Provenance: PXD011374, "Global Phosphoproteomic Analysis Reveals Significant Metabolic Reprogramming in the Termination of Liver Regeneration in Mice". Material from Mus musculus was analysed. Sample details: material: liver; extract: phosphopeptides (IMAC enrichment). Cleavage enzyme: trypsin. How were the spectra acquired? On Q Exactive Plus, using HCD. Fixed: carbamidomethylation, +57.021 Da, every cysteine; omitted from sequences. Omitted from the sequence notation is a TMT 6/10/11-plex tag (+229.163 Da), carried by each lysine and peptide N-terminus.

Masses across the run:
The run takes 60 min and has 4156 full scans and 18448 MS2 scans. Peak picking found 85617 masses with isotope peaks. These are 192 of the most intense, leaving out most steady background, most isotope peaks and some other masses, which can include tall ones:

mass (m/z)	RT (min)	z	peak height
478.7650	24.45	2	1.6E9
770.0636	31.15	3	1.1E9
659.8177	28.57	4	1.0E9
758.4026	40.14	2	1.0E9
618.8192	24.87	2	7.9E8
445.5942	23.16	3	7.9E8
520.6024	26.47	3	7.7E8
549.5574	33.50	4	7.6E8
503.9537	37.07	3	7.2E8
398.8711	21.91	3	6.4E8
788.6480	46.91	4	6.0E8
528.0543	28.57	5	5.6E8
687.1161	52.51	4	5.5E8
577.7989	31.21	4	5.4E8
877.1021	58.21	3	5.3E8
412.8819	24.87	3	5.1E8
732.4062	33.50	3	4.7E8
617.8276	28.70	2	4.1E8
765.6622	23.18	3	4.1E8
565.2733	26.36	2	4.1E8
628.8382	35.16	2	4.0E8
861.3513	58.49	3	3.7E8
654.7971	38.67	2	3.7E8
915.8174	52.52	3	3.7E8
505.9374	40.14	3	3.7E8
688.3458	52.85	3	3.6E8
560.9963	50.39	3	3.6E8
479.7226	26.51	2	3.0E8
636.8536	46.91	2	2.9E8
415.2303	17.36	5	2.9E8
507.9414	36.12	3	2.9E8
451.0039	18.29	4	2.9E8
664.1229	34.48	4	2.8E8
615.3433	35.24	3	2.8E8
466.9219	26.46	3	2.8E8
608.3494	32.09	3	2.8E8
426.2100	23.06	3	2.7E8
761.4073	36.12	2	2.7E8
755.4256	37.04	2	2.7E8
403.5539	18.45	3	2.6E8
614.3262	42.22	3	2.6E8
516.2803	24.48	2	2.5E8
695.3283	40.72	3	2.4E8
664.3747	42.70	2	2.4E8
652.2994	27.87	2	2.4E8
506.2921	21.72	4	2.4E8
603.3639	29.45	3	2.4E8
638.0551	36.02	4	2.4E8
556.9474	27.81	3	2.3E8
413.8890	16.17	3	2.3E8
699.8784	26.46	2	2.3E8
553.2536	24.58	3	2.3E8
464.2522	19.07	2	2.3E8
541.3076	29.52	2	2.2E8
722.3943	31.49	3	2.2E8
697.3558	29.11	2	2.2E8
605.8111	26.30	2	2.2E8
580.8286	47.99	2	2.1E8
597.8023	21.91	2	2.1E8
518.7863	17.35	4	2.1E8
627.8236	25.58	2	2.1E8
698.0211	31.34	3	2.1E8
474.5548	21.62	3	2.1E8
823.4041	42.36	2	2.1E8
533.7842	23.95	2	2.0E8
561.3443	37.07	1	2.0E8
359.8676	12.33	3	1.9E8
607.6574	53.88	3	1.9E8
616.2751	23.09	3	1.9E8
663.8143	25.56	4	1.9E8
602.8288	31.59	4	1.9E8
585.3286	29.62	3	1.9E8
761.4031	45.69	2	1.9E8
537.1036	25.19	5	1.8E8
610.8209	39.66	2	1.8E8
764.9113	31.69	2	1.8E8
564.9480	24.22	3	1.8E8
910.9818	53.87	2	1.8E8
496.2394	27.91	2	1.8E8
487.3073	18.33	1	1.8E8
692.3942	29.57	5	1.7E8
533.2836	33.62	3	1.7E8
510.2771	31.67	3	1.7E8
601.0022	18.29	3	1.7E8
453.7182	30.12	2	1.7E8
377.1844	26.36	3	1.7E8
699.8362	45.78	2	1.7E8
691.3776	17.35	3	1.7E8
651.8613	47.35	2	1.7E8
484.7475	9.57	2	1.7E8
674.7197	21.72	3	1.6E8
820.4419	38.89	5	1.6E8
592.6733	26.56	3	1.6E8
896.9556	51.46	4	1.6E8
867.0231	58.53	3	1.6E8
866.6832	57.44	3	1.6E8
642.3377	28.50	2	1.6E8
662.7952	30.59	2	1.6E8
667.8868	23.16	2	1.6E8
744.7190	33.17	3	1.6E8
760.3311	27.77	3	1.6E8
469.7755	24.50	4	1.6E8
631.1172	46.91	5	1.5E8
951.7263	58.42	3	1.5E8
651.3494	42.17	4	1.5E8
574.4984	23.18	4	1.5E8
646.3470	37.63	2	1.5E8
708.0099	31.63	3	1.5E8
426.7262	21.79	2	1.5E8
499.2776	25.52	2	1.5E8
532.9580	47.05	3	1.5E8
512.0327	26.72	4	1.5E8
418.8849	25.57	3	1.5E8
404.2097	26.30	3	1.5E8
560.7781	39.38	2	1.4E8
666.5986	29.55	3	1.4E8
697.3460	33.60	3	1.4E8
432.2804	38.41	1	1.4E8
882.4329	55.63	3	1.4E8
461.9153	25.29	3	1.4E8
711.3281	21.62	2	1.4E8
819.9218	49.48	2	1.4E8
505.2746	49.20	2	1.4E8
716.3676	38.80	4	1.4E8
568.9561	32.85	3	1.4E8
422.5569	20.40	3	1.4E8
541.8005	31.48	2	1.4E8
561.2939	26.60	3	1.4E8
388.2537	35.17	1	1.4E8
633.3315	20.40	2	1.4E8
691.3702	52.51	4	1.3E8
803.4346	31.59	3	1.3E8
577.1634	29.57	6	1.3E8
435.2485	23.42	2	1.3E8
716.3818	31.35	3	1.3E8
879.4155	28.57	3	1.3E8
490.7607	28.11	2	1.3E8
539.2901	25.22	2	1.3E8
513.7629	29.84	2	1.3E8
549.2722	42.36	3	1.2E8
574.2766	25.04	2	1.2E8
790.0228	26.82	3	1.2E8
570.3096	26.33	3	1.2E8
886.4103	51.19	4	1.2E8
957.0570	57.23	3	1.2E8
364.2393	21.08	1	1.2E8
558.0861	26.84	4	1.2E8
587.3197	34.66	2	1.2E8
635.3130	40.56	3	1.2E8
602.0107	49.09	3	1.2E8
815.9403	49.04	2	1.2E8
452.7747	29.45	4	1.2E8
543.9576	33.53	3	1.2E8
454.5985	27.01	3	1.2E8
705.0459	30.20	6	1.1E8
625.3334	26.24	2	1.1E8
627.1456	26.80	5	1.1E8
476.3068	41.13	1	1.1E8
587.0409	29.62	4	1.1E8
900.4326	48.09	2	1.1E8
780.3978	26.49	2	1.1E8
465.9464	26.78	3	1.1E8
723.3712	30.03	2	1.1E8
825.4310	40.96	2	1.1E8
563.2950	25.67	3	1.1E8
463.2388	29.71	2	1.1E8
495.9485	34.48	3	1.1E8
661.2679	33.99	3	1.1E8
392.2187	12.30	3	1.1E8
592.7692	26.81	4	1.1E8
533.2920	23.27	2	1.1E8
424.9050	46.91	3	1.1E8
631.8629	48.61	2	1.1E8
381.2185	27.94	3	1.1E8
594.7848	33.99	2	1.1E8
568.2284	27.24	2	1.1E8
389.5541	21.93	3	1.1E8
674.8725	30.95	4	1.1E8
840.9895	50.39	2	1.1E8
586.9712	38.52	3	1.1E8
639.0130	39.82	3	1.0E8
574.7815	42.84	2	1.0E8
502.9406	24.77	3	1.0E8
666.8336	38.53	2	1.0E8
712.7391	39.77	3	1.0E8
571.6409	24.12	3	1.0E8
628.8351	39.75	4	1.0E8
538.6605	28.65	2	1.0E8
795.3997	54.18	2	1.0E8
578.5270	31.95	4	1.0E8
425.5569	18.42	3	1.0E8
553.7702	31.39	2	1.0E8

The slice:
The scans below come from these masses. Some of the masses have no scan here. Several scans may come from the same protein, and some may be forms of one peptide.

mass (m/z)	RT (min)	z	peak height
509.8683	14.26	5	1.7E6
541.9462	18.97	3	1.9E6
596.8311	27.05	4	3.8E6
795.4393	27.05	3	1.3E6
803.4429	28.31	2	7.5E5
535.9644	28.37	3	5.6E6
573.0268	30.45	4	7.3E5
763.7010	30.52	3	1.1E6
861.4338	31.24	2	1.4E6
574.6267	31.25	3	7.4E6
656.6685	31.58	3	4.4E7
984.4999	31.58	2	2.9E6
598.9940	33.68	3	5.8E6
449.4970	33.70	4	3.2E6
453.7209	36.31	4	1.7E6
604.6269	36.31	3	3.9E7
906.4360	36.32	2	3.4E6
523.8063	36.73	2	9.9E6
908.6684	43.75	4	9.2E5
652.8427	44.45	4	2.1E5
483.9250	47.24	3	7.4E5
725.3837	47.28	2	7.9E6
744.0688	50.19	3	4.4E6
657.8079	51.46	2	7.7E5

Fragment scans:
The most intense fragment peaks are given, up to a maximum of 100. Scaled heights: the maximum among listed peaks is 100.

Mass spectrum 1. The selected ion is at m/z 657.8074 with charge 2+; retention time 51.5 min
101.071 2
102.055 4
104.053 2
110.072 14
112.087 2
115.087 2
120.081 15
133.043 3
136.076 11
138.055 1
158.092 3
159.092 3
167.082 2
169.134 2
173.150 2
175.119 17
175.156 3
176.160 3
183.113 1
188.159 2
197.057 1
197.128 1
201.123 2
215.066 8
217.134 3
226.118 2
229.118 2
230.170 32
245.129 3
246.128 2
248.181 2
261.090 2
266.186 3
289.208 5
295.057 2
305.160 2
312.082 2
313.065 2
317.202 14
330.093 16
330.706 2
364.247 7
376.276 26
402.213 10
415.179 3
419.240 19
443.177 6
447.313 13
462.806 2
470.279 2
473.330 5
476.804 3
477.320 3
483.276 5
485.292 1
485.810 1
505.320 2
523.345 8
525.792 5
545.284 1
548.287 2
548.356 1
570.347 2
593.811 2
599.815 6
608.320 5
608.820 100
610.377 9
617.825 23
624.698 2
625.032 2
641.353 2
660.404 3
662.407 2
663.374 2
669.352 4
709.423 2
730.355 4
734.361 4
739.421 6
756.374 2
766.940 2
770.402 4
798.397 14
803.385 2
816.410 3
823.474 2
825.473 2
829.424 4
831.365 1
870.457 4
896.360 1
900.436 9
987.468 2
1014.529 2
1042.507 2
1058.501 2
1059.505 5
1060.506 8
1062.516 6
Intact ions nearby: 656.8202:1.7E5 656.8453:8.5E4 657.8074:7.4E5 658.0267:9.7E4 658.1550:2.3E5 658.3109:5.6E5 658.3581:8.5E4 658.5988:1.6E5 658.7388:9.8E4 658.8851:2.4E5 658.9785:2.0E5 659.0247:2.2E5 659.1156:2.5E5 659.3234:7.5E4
Peak identities: 102.055 imm(E), 112.087 imm(R-NH3), 120.081 imm(F), 158.092 y1-NH3, 159.092 imm(W), 175.119 y1, 230.170 intact tag, 289.208 a1, 305.160 y2-NH3, 317.202 b1, 402.213 y3-NH3, 419.240 y3, 483.276 b3-H3PO4, 548.287 y4, 608.820 precursor-H3PO4 2+, 669.352 b4-H3PO4, 734.361 y5, 798.397 b5-H3PO4, 803.385 y6-H3PO4, 900.436 y7-H3PO4
Ranking:
* SPS(+79.97)WEPFR [almost certain]
From: Heat shock protein beta-1 (Hspb1, P14602)

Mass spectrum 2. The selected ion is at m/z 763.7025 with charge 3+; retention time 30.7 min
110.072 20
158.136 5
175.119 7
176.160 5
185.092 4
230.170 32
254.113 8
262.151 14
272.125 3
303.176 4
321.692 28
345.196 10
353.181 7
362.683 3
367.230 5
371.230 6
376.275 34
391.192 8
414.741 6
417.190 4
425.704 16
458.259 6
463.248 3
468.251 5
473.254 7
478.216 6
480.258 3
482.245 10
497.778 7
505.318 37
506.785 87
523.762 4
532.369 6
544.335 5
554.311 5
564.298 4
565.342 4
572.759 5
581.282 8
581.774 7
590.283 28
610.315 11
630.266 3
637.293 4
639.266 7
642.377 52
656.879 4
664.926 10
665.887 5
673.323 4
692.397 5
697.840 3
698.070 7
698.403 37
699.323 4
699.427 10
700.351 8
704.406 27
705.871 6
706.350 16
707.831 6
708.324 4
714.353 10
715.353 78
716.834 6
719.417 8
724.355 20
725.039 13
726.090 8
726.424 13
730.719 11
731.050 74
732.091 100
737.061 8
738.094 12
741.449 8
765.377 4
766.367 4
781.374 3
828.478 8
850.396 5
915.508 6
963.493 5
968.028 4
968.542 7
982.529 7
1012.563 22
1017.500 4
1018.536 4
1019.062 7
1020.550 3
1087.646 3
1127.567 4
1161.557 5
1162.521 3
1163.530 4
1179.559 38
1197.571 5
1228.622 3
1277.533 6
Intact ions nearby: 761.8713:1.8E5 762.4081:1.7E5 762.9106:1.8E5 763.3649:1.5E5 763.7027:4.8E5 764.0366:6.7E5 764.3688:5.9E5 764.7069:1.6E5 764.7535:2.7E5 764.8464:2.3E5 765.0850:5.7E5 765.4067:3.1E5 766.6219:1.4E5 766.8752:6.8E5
Peak identities: 110.072 imm(H), 185.092 int(PS), 230.170 intact tag, 254.113 int(PSS-H2O), 272.125 int(PSS), 321.692 y3 2+, 345.196 b1, 362.683 b4 2+, 371.230 y4 2+, 376.275 y1, 391.192 b5 2+, 414.741 y5 2+, 425.704 b6-H3PO4 2+, 458.259 y6 2+, 473.254 b2, 482.245 b7-H3PO4 2+, 497.778 y7-H2O 2+, 505.318 y2, 506.785 y7 2+, 564.298 y8 2+, 572.759 b8-H2O 2+, 590.283 b9-H3PO4 2+, 610.315 b3, 630.266 b9-H2O 2+, 637.293 int(PSSVHE), 639.266 b9 2+, 642.377 y3, 705.871 y11-H3PO4 2+, 706.350 b4-H2O, 724.355 b4, 731.050 precursor-H3PO4 3+, 741.449 y4, 781.374 b5, 828.478 y5, 850.396 b6-H3PO4, 915.508 y6, 963.493 b7-H3PO4, 1012.563 y7, 1162.521 b8, 1163.530 b8 isotope, 1179.559 b9-H3PO4, 1277.533 b9
Ranking:
* DQHNGS(+79.97)LTDPSSVHEK [almost certain]
From: Vacuole membrane protein 1 (Vmp1, Q99KU0)

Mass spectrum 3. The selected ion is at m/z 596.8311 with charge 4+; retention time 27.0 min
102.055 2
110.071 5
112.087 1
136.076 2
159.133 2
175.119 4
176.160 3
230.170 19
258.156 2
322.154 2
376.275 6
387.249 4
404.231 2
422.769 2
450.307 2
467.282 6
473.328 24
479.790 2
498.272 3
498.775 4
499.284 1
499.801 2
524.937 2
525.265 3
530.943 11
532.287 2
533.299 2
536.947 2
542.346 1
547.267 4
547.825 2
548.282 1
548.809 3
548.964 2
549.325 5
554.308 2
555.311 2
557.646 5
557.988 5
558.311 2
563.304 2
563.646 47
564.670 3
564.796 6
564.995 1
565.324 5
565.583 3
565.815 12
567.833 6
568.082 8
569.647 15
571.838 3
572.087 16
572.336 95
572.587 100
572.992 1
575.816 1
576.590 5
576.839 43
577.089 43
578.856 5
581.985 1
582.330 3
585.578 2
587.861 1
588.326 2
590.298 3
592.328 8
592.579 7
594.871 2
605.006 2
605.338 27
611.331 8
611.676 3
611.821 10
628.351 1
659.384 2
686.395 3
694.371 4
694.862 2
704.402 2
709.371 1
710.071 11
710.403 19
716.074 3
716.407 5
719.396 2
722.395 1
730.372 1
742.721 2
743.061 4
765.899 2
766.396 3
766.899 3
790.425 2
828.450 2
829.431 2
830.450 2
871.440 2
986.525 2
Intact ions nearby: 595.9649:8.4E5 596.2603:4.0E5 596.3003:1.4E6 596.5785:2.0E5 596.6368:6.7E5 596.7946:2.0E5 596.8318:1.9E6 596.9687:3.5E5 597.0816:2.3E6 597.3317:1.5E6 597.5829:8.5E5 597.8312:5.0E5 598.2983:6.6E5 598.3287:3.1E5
Peak identities: 102.055 imm(E), 230.170 intact tag, 376.275 y1, 387.249 b3 2+, 422.769 b4 2+, 450.307 y4-H3PO4 2+, 473.328 y2, 479.790 b5 2+, 542.346 y3-H3PO4, 555.311 y5-NH3 2+, 565.815 b7 2+, 572.336 precursor-H3PO4 4+, 572.587 precursor-H3PO4 4+ isotope, 578.856 y7-H3PO4 2+, 582.330 b11 3+, 592.328 y6 2+, 592.579 precursor-NH3 4+, 694.371 b10 2+
Ranking:
* GKEANGDAGEKS(+79.97)PK [almost certain]
From: Nucleolar RNA helicase 2 (Ddx21, Q9JIK5)

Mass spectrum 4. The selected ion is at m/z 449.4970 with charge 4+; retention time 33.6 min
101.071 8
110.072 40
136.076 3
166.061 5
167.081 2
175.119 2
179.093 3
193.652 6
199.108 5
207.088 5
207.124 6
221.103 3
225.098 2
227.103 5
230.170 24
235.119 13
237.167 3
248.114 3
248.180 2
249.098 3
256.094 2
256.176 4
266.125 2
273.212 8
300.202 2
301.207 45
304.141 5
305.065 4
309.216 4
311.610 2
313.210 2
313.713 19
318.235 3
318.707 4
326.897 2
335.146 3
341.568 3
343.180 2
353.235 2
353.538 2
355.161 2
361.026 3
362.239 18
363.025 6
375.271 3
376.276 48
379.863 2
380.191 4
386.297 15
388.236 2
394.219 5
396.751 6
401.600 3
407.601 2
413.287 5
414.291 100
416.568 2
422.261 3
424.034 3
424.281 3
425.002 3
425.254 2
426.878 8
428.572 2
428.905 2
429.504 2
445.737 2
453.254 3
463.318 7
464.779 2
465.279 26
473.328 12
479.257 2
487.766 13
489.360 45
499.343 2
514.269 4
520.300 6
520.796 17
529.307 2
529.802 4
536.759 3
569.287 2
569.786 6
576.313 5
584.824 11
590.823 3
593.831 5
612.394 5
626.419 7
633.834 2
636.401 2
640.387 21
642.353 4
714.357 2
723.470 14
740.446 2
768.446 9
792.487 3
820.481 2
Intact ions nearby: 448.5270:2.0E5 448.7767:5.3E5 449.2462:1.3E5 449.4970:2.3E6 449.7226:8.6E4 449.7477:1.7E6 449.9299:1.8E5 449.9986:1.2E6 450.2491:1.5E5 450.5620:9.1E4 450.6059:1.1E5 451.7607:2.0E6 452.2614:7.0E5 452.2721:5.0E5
Peak identities: 101.071 imm(Q), 110.072 imm(H), 199.108 int(PE-CO), 207.124 int(PH-CO), 227.103 int(PE), 230.170 intact tag, 235.119 int(PH), 266.125 int(QH), 273.212 a1, 301.207 b1, 305.065 int(HS(+79.97)), 313.713 y3 2+, 343.180 y6 3+, 355.161 int(PEQ), 362.239 y4 2+, 376.276 y1, 386.297 a2, 396.751 y5-H3PO4 2+, 414.291 b2, 425.002 precursor-H3PO4 4+, 425.254 precursor-H3PO4 4+ isotope, 445.737 y5 2+, 453.254 b6 2+, 465.279 y6-H3PO4 2+, 487.766 b7-H3PO4 2+, 489.360 y2, 514.269 y6 2+, 529.307 y7-H3PO4 2+, 536.759 b7 2+, 569.287 y7-H2O 2+, 569.786 y7-NH3 2+, 593.831 y8-H3PO4 2+, 612.394 a4, 626.419 y3, 640.387 b4, 642.353 y9-H3PO4 2+, 723.470 y4, 740.446 a5, 768.446 b5, 792.487 y5-H3PO4
Ranking:
* AIPEQHS(+79.97)PHLK [almost certain]
From: Nuclear receptor corepressor 2 (Ncor2, Q9WU42)

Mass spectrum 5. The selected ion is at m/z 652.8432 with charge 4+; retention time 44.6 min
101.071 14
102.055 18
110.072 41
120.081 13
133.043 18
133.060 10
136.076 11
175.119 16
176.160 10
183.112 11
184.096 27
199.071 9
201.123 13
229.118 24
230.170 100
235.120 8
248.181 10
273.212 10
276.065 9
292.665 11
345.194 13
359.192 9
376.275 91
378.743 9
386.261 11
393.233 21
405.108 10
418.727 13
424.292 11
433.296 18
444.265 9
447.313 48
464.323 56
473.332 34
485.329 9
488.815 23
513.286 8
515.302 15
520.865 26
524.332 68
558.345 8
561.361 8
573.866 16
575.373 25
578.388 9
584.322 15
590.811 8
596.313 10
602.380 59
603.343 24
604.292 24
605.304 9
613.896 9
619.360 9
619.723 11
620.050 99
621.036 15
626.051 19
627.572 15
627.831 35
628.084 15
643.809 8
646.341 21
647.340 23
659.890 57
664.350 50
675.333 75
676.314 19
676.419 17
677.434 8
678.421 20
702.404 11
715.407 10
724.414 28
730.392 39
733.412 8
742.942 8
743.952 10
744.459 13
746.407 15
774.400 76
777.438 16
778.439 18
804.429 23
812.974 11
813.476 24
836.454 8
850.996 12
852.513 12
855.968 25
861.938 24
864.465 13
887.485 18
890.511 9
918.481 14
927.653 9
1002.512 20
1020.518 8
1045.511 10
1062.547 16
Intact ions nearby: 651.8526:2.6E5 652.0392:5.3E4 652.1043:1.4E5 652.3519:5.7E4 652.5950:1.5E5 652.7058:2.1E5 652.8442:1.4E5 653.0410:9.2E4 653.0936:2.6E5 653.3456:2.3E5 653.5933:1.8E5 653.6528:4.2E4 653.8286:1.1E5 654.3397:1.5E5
Peak identities: 101.071 imm(Q), 102.055 imm(E), 230.170 intact tag, 345.194 b1, 376.275 y1, 464.323 y4 2+, 473.332 y2, 515.302 b3, 520.865 y5 2+, 578.388 y6 2+, 584.322 b4-H2O, 613.896 y7 2+, 678.421 y8 2+, 730.392 b5, 742.942 y9 2+, 890.511 y12-H3PO4 2+, 927.653 y4
Ranking:
* N(+0.98)GLSQPS(+79.97)EEEADIPKPK at M+1 [highly likely]
From: Nucleolar RNA helicase 2 (Ddx21, Q9JIK5)

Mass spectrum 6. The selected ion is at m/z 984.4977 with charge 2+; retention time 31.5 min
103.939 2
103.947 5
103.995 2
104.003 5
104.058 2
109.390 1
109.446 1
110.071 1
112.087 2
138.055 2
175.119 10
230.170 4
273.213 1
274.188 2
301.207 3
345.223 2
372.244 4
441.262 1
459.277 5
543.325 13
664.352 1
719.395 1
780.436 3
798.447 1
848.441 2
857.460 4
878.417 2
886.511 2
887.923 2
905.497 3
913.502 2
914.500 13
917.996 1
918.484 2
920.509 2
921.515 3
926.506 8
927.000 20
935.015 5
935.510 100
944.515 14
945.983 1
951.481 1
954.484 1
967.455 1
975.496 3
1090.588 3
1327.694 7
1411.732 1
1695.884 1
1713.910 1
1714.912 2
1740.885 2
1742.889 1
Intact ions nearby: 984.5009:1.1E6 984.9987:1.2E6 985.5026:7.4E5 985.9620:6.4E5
Peak identities: 112.087 imm(R-NH3), 175.119 y1, 230.170 intact tag, 273.213 a1, 274.188 y2, 301.207 b1, 345.223 y3, 372.244 b2, 441.262 b3-H2O, 459.277 b3, 543.325 y5, 664.352 b11-H3PO4 2+, 719.395 b5, 780.436 y8-H3PO4, 878.417 y8, 935.510 precursor-H3PO4 2+, 975.496 precursor-H2O 2+, 1090.588 b8, 1327.694 b11-H3PO4, 1411.732 y13-H3PO4
Ranking:
* AASPYSQRPAS(+79.97)PTAVR [almost certain]
From: Plakophilin-4 (Pkp4, Q68FH0)

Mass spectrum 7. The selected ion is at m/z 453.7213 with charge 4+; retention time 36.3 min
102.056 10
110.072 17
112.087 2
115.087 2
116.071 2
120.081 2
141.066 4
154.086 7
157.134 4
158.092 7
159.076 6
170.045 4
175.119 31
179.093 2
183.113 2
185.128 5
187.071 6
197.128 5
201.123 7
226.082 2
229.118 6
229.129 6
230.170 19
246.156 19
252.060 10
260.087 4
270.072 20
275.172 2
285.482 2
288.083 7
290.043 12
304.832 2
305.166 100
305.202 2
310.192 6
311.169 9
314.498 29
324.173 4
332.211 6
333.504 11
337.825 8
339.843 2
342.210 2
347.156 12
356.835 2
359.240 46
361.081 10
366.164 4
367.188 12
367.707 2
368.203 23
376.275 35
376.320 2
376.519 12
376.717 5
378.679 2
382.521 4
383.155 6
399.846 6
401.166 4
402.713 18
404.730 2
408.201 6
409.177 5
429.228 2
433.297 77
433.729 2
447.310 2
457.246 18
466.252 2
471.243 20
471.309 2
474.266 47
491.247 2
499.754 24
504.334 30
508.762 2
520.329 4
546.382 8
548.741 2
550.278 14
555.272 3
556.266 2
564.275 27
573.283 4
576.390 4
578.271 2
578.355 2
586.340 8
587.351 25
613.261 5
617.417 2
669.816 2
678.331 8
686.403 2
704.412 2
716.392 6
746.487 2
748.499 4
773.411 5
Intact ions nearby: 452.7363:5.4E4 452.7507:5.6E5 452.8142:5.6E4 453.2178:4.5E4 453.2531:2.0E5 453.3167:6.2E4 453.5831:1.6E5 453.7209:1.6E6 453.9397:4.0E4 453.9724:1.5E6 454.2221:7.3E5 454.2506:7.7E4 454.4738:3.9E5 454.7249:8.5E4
Peak identities: 102.056 imm(E), 110.072 imm(H), 112.087 imm(R-NH3), 158.092 y1-NH3, 175.119 y1, 229.129 y2-NH3, 230.170 intact tag, 246.156 y2, 275.172 b2 2+, 342.210 y3-NH3, 347.156 b6 3+, 359.240 y3, 366.164 b7 3+, 368.203 b4 2+, 402.713 b5-H3PO4 2+, 409.177 b8 3+, 429.228 precursor-H3PO4 4+, 471.243 b6-H3PO4 2+, 474.266 y4, 499.754 b7-H3PO4 2+, 548.741 b7 2+, 564.275 b8-H3PO4 2+, 587.351 y5, 613.261 b8 2+, 678.331 b10-H3PO4 2+, 716.392 y6, 773.411 y7
Ranking:
* YRADS(+79.97)HGELDLAR [almost certain]
From: Acyl-coenzyme A thioesterase 1 (Acot1, O55137) (or a close relative)

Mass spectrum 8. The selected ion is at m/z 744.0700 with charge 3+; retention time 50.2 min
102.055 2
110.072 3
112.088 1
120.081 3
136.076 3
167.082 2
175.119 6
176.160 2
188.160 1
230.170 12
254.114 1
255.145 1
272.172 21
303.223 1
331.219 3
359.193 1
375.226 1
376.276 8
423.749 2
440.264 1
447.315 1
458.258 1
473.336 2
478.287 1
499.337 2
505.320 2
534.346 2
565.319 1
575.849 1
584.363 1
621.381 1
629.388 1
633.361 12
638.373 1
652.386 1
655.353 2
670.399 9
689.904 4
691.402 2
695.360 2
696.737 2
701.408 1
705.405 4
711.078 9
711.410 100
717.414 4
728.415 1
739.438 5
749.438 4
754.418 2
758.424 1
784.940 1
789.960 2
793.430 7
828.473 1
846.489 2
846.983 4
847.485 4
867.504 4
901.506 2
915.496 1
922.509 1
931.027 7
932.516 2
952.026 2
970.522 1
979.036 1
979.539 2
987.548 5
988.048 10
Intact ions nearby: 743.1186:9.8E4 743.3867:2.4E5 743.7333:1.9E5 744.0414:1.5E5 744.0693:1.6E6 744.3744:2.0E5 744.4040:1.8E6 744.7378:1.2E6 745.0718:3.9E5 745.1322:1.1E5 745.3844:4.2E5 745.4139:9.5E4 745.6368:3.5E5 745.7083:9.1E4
Peak identities: 112.088 imm(R-NH3), 120.081 imm(F), 175.119 y1, 230.170 intact tag, 255.145 y2-NH3, 272.172 y2, 303.223 a1, 331.219 b1, 440.264 y4-H3PO4, 478.287 b2, 565.319 b3, 575.849 b6 2+, 633.361 b7 2+, 655.353 y6-H3PO4, 670.399 y10-H3PO4 2+, 689.904 b8 2+, 701.408 int(LDKD), 711.410 precursor-H3PO4 3+, 739.438 b9 2+, 754.418 y7-H3PO4, 789.960 b10 2+, 793.430 b5, 846.983 b11 2+, 847.485 b11 2+ isotope, 867.504 y8-H3PO4, 901.506 y14-H3PO4 2+, 931.027 b13-H3PO4 2+
Ranking:
* TFSLDKDIVTNVS(+79.97)PR [almost certain]
From: Dihydropyrimidine dehydrogenase [NADP(+)] (Dpyd, Q8CHR6)

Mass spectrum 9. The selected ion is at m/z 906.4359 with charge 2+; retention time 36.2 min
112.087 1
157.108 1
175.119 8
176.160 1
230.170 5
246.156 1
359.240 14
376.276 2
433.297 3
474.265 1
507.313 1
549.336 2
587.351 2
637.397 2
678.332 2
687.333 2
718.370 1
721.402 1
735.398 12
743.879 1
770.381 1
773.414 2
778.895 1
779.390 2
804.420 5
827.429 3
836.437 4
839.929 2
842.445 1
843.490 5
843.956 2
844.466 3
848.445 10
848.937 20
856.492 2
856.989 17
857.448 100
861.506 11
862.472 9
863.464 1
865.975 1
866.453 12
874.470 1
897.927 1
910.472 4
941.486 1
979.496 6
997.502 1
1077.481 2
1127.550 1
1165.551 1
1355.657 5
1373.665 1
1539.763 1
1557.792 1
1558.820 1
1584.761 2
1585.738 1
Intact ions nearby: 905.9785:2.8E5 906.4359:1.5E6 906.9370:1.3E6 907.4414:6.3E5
The same neutral mass as scan 7, at another charge and at about the same time. Recurring here: scan 7's y1, y2, y3, y4, y5 and y7.
Peak identities: 112.087 imm(R-NH3), 157.108 y1-H2O, 175.119 y1, 230.170 intact tag, 246.156 y2, 359.240 y3, 474.265 y4, 549.336 b2, 587.351 y5, 678.332 b10-H3PO4 2+, 718.370 b4-NH3, 735.398 b4, 773.414 y7, 804.420 b5-H3PO4, 857.448 precursor-H3PO4 2+, 897.927 precursor-NH3 2+, 910.472 y8, 941.486 b6-H3PO4, 979.496 y9-H3PO4, 1077.481 y9, 1127.550 b8-H3PO4, 1165.551 y11-H3PO4, 1355.657 b10-H3PO4, 1539.763 b12-H3PO4
Ranking:
* YRADS(+79.97)HGELDLAR [almost certain]
From: Acyl-coenzyme A thioesterase 1 (Acot1, O55137) (or a close relative)

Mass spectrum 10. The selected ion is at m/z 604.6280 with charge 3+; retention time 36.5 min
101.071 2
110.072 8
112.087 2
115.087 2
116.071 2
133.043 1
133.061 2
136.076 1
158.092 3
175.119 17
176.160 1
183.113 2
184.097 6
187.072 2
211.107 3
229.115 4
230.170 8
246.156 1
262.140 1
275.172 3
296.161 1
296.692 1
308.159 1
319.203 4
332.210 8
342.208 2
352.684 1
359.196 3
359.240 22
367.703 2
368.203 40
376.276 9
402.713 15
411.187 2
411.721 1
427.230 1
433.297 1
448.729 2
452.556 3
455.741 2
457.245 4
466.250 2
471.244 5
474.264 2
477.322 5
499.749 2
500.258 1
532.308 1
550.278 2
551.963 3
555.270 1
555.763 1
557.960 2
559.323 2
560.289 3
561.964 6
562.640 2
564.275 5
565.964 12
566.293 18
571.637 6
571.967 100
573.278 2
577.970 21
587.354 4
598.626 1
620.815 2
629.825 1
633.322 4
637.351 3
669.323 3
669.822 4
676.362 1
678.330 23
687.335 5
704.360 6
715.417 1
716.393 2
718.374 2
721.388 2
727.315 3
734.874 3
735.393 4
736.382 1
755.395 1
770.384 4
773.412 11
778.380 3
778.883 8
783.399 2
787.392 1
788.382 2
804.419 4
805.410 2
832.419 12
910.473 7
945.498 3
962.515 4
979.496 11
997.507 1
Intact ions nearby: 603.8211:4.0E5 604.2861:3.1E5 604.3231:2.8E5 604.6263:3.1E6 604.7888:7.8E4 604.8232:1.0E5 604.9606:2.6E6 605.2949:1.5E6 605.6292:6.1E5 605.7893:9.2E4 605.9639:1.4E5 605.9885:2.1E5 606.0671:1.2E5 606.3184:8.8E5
Same neutral mass as scan 9, in a different charge state and at about the same time. The peaks in common include scan 9's b4, y1, y2, y3, y4, y5, y7 and y8.
Peak identities: 110.072 imm(H), 112.087 imm(R-NH3), 136.076 imm(Y), 158.092 y1-NH3, 175.119 y1, 187.072 int(AD), 230.170 intact tag, 246.156 y2, 275.172 b2 2+, 342.208 y3-NH3, 359.196 b4-H2O 2+, 359.240 y3, 368.203 b4 2+, 402.713 b5-H3PO4 2+, 455.741 y8 2+, 457.245 y4-NH3, 471.244 b6-H3PO4 2+, 474.264 y4, 499.749 b7-H3PO4 2+, 532.308 b2-NH3, 564.275 b8-H3PO4 2+, 571.967 precursor-H3PO4 3+, 587.354 y5, 598.626 precursor-H2O 3+, 620.815 b9-H3PO4 2+, 678.330 b10-H3PO4 2+, 716.393 y6, 718.374 b4-NH3, 727.315 b10 2+, 734.874 b11-H3PO4 2+, 735.393 b4, 755.395 y7-H2O, 770.384 b12-H3PO4 2+, 773.412 y7, 804.419 b5-H3PO4, 910.473 y8, 979.496 y9-H3PO4
Ranking:
* YRADS(+79.97)HGELDLAR [almost certain]
From: Acyl-coenzyme A thioesterase 1 (Acot1, O55137) (or a close relative)

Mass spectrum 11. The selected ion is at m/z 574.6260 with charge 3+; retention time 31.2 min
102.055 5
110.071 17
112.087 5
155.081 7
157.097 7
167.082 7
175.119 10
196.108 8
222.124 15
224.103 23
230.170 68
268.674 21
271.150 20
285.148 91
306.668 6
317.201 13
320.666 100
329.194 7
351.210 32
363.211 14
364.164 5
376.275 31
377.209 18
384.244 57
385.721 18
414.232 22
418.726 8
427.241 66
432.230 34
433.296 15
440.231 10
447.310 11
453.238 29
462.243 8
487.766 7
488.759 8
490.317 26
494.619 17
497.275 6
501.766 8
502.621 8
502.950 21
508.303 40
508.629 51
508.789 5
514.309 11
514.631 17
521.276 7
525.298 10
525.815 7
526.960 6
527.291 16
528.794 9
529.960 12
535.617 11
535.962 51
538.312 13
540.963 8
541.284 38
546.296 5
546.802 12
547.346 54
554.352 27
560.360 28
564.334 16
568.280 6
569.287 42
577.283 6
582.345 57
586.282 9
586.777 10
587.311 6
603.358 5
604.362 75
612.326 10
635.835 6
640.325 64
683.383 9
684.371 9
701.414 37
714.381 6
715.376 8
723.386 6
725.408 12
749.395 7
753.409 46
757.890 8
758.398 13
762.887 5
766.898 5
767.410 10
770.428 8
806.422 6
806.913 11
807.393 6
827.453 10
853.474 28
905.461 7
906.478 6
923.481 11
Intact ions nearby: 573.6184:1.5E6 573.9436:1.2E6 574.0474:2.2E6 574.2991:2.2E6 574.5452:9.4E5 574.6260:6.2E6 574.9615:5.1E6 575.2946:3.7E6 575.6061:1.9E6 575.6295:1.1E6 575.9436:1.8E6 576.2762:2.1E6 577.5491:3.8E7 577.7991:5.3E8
Peak identities: 110.071 imm(H), 155.081 int(PG), 230.170 intact tag, 285.148 b3 2+, 317.201 b1, 320.666 b4 2+, 351.210 y6 2+, 376.275 y1, 377.209 b5 2+, 385.721 y7-H3PO4 2+, 418.726 b6-H2O 2+, 432.230 b2, 433.296 y2, 462.243 b7-H3PO4 2+, 490.317 y3, 569.287 b3, 604.362 y5, 612.326 a4, 640.325 b4, 701.414 y6, 753.409 b5, 770.428 y7-H3PO4, 923.481 b7-H3PO4
Ranking:
* SDHALTS(+79.97)PGGGGK [highly likely]
* SDHALT(+79.97)SPGGGGK [less likely]
From: Nuclear receptor corepressor 2 (Ncor2, Q9WU42)

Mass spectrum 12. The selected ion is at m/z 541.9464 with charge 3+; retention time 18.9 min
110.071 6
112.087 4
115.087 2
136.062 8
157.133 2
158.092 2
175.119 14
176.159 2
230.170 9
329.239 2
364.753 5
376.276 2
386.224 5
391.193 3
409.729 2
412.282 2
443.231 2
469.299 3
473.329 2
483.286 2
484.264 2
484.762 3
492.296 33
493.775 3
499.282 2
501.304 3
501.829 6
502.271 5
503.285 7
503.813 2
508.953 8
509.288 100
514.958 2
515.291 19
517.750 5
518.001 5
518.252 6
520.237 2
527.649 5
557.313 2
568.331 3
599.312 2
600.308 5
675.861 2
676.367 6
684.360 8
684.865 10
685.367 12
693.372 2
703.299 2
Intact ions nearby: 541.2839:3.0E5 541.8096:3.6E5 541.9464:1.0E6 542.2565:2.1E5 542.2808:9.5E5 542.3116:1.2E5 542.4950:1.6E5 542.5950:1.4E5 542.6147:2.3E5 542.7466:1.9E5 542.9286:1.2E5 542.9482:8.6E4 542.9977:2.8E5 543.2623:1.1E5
Peak identities: 110.071 imm(H), 112.087 imm(R-NH3), 158.092 y1-NH3, 175.119 y1, 230.170 intact tag, 329.239 b1, 391.193 y3, 412.282 b3 2+, 469.299 b4 2+, 503.813 b5-H3PO4 2+, 509.288 precursor-H3PO4 3+, 520.237 y4, 568.331 b6-H3PO4 2+, 599.312 y8-H3PO4 2+, 676.367 b8-H3PO4 2+, 703.299 y6-H3PO4
Ranking:
* VKHNS(+79.97)ESER [almost certain]
From: Katanin p80 WD40 repeat-containing subunit B1 (Katnb1, Q8BG40)

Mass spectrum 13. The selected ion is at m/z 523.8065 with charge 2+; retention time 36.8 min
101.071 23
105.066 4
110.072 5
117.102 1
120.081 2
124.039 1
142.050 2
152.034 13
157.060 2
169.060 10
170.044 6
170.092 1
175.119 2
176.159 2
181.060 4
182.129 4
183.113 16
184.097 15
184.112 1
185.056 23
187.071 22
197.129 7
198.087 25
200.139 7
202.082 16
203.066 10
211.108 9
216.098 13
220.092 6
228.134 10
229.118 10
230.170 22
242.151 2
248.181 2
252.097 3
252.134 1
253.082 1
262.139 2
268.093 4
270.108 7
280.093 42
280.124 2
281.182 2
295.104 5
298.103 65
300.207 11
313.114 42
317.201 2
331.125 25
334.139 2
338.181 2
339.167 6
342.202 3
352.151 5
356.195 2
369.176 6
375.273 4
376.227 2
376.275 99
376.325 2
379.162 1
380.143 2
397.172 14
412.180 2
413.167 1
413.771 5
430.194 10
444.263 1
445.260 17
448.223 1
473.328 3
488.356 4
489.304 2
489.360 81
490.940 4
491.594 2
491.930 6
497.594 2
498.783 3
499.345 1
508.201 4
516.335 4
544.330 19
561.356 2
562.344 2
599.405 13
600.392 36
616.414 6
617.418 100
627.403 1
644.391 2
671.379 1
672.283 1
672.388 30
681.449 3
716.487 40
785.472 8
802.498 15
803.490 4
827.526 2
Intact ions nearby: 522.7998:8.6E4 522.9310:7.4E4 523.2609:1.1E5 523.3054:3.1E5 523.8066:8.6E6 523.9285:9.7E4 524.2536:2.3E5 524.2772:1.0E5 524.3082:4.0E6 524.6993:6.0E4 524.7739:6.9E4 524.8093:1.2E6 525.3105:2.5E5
Peak identities: no ion series assigned
Ranking: no peptide assigned

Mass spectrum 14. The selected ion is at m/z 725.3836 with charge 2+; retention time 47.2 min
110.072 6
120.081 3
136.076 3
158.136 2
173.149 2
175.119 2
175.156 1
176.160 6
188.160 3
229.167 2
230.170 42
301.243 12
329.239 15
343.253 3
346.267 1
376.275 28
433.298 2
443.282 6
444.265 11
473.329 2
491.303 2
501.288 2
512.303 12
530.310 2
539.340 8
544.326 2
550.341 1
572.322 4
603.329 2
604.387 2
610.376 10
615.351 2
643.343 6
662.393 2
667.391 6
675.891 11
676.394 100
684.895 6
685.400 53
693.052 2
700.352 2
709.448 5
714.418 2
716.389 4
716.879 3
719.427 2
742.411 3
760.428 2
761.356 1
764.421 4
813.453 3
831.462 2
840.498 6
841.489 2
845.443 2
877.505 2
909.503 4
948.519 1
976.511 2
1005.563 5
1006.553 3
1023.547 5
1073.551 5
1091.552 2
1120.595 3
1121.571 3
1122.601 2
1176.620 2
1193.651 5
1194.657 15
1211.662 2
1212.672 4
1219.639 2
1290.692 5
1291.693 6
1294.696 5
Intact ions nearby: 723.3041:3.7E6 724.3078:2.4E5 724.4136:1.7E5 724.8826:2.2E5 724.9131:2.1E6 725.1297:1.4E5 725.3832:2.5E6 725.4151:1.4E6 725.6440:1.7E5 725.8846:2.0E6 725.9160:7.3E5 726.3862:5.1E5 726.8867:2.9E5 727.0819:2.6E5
Peak identities: 136.076 imm(Y), 230.170 intact tag, 301.243 a1, 329.239 b1, 376.275 y1, 443.282 b2, 512.303 b3-H3PO4, 539.340 y2, 610.376 y3, 643.343 b4-H3PO4, 676.394 precursor-H3PO4 2+, 709.448 y4, 742.411 b5-H3PO4, 813.453 b6-H3PO4, 909.503 y6-H3PO4, 976.511 b7-H3PO4, 1023.547 y7-H3PO4
Ranking:
* VNS(+79.97)MVAYK [almost certain]
From: Mitotic spindle assembly checkpoint protein MAD2A (Mad2l1, Q9Z1B5)
Likely interfering peptide: VDGALCLDK [z=2] - 444.265 b2, 491.303 y2, 501.288 b3, 572.322 b4, 604.387 y3, 764.421 y4, 845.443 b6, 877.505 y5, 1005.563 y7, 1073.551 b8, 1120.595 y8

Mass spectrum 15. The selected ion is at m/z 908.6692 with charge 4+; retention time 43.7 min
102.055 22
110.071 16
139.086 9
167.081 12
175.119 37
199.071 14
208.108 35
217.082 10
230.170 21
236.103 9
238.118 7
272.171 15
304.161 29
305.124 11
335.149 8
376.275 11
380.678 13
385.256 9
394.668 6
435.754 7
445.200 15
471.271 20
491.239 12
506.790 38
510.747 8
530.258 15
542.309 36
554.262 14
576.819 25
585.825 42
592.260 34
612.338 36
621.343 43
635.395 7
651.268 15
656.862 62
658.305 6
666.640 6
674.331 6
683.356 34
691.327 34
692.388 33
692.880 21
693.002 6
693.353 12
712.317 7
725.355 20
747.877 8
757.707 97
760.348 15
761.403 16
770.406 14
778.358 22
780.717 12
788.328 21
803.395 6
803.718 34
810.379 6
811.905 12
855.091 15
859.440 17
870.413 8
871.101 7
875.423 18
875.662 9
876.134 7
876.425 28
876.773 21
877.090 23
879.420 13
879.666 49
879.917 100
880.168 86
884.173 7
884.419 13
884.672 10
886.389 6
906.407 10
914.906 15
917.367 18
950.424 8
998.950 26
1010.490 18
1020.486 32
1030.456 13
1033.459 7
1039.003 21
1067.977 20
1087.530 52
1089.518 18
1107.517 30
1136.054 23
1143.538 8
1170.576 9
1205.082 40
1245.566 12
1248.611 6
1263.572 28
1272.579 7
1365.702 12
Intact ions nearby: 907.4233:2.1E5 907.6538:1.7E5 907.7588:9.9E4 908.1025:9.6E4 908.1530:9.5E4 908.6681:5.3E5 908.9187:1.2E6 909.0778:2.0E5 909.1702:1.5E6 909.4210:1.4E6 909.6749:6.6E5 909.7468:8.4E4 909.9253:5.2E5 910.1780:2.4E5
Peak identities: 102.055 imm(E), 110.071 imm(H), 175.119 y1, 230.170 intact tag, 304.161 y2, 530.258 y4, 592.260 b3, 683.356 y9 2+, 691.327 b4, 693.002 y15 3+, 725.355 y16 3+, 747.877 y10 2+, 757.707 y17 3+, 760.348 b5-H2O, 778.358 b5, 803.395 y11-NH3 2+, 811.905 y11 2+, 884.173 precursor-H3PO4 4+, 884.419 precursor-H3PO4 4+ isotope, 884.672 precursor-H3PO4 4+ 2nd isotope, 1010.490 y14 2+, 1020.486 b7, 1039.003 y15 2+, 1087.530 y16 2+, 1107.517 b8, 1136.054 y17 2+, 1170.576 y18-H3PO4 2+, 1263.572 b10-H3PO4, 1365.702 y9
Ranking:
* CSDVSELSSS(+79.97)PPGPYHQEPYMSKPEER [highly likely]
* CSDVSELSS(+79.97)SPPGPYHQEPYMSKPEER [less likely]
From: 5'-AMP-activated protein kinase subunit beta-1 (Prkab1, Q9R078)

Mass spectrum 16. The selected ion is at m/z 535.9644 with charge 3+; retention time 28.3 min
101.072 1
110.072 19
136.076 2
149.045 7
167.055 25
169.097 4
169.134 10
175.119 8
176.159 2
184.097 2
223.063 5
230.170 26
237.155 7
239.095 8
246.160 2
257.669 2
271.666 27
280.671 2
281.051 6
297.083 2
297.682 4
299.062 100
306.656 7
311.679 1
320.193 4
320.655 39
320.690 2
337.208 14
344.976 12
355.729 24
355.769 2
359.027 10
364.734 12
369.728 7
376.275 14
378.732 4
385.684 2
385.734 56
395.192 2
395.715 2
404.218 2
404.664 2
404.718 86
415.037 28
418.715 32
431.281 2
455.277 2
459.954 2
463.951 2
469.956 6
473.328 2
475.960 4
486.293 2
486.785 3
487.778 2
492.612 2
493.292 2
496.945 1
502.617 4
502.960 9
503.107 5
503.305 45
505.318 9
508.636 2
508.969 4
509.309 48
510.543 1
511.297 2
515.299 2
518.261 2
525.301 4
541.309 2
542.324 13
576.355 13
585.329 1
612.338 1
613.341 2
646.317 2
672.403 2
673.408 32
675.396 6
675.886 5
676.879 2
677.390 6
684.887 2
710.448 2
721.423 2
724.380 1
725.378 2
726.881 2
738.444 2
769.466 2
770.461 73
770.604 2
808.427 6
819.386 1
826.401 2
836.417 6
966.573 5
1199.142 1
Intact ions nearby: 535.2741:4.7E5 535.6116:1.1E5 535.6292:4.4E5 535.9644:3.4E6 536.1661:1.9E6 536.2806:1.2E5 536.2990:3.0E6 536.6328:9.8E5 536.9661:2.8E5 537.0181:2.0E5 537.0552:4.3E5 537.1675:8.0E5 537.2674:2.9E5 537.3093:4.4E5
Peak identities: 169.097 int(PA), 230.170 intact tag, 237.155 b2 2+, 271.666 b3-H3PO4 2+, 320.193 b4-H3PO4 2+, 320.655 b3 2+, 337.208 y4 2+, 369.728 b5-H3PO4 2+, 376.275 y1, 385.734 y5 2+, 395.192 int(PPAE), 418.715 b5 2+, 503.305 precursor-H3PO4 3+, 505.318 y2, 542.324 b3-H3PO4, 576.355 y3, 673.408 y4, 738.444 b5-H3PO4, 770.461 y5, 808.427 a5, 836.417 b5, 966.573 y7
Ranking:
* SRS(+79.97)PVPPAEK [almost certain]
From: Nuclear receptor corepressor 2 (Ncor2, Q9WU42)

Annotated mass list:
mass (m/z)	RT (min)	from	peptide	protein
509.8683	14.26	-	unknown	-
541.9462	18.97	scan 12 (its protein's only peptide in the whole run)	VKHNS(+79.97)ESER	Katnb1 (rests on one peptide)
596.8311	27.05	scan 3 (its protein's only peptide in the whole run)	GKEANGDAGEKS(+79.97)PK	Ddx21 (rests on one peptide)
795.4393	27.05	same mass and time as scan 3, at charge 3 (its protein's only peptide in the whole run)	GKEANGDAGEKS(+79.97)PK	Ddx21 (rests on one peptide)
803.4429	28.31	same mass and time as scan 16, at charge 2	SRS(+79.97)PVPPAEK	Ncor2
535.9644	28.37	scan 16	SRS(+79.97)PVPPAEK	Ncor2
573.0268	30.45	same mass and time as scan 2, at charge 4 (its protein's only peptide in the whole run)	DQHNGS(+79.97)LTDPSSVHEK	Vmp1 (rests on one peptide)
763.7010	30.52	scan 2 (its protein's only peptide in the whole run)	DQHNGS(+79.97)LTDPSSVHEK	Vmp1 (rests on one peptide)
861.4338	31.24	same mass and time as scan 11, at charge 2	SDHALTS(+79.97)PGGGGK (site uncertain)	Ncor2
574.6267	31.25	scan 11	SDHALTS(+79.97)PGGGGK (site uncertain)	Ncor2
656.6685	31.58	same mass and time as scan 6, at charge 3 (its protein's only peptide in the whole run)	AASPYSQRPAS(+79.97)PTAVR	Pkp4 (rests on one peptide)
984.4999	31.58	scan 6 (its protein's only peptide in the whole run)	AASPYSQRPAS(+79.97)PTAVR	Pkp4 (rests on one peptide)
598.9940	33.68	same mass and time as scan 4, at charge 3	AIPEQHS(+79.97)PHLK	Ncor2
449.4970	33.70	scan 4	AIPEQHS(+79.97)PHLK	Ncor2
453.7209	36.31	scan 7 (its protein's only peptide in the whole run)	YRADS(+79.97)HGELDLAR	Acot1 (or a close relative) (rests on one peptide)
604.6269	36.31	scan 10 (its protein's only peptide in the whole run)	YRADS(+79.97)HGELDLAR	Acot1 (or a close relative) (rests on one peptide)
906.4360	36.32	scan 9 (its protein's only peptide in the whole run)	YRADS(+79.97)HGELDLAR	Acot1 (or a close relative) (rests on one peptide)
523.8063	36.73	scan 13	unknown	-
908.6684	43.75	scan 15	CSDVSELSSS(+79.97)PPGPYHQEPYMSKPEER (site uncertain)	Prkab1
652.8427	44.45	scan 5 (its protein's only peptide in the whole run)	N(+0.98)GLSQPS(+79.97)EEEADIPKPK at M+1	Ddx21 (rests on one peptide)
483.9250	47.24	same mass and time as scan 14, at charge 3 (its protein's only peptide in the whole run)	VNS(+79.97)MVAYK	Mad2l1 (rests on one peptide)
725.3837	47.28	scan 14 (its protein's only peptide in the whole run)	VNS(+79.97)MVAYK	Mad2l1 (rests on one peptide)
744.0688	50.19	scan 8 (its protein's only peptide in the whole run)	TFSLDKDIVTNVS(+79.97)PR	Dpyd (rests on one peptide)
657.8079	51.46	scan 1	SPS(+79.97)WEPFR	Hspb1

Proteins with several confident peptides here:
- Scans 3 and 5: 2 peptides of Nucleolar RNA helicase 2 (Ddx21, Q9JIK5). These scans cover residues 133-146 and 149-165 of its 851 residues.
- Scans 4, 11 and 16: 3 peptides of Nuclear receptor corepressor 2 (Ncor2, Q9WU42). These scans cover residues 1021-1030, 1303-1313 and 2345-2357 of its 2472 residues.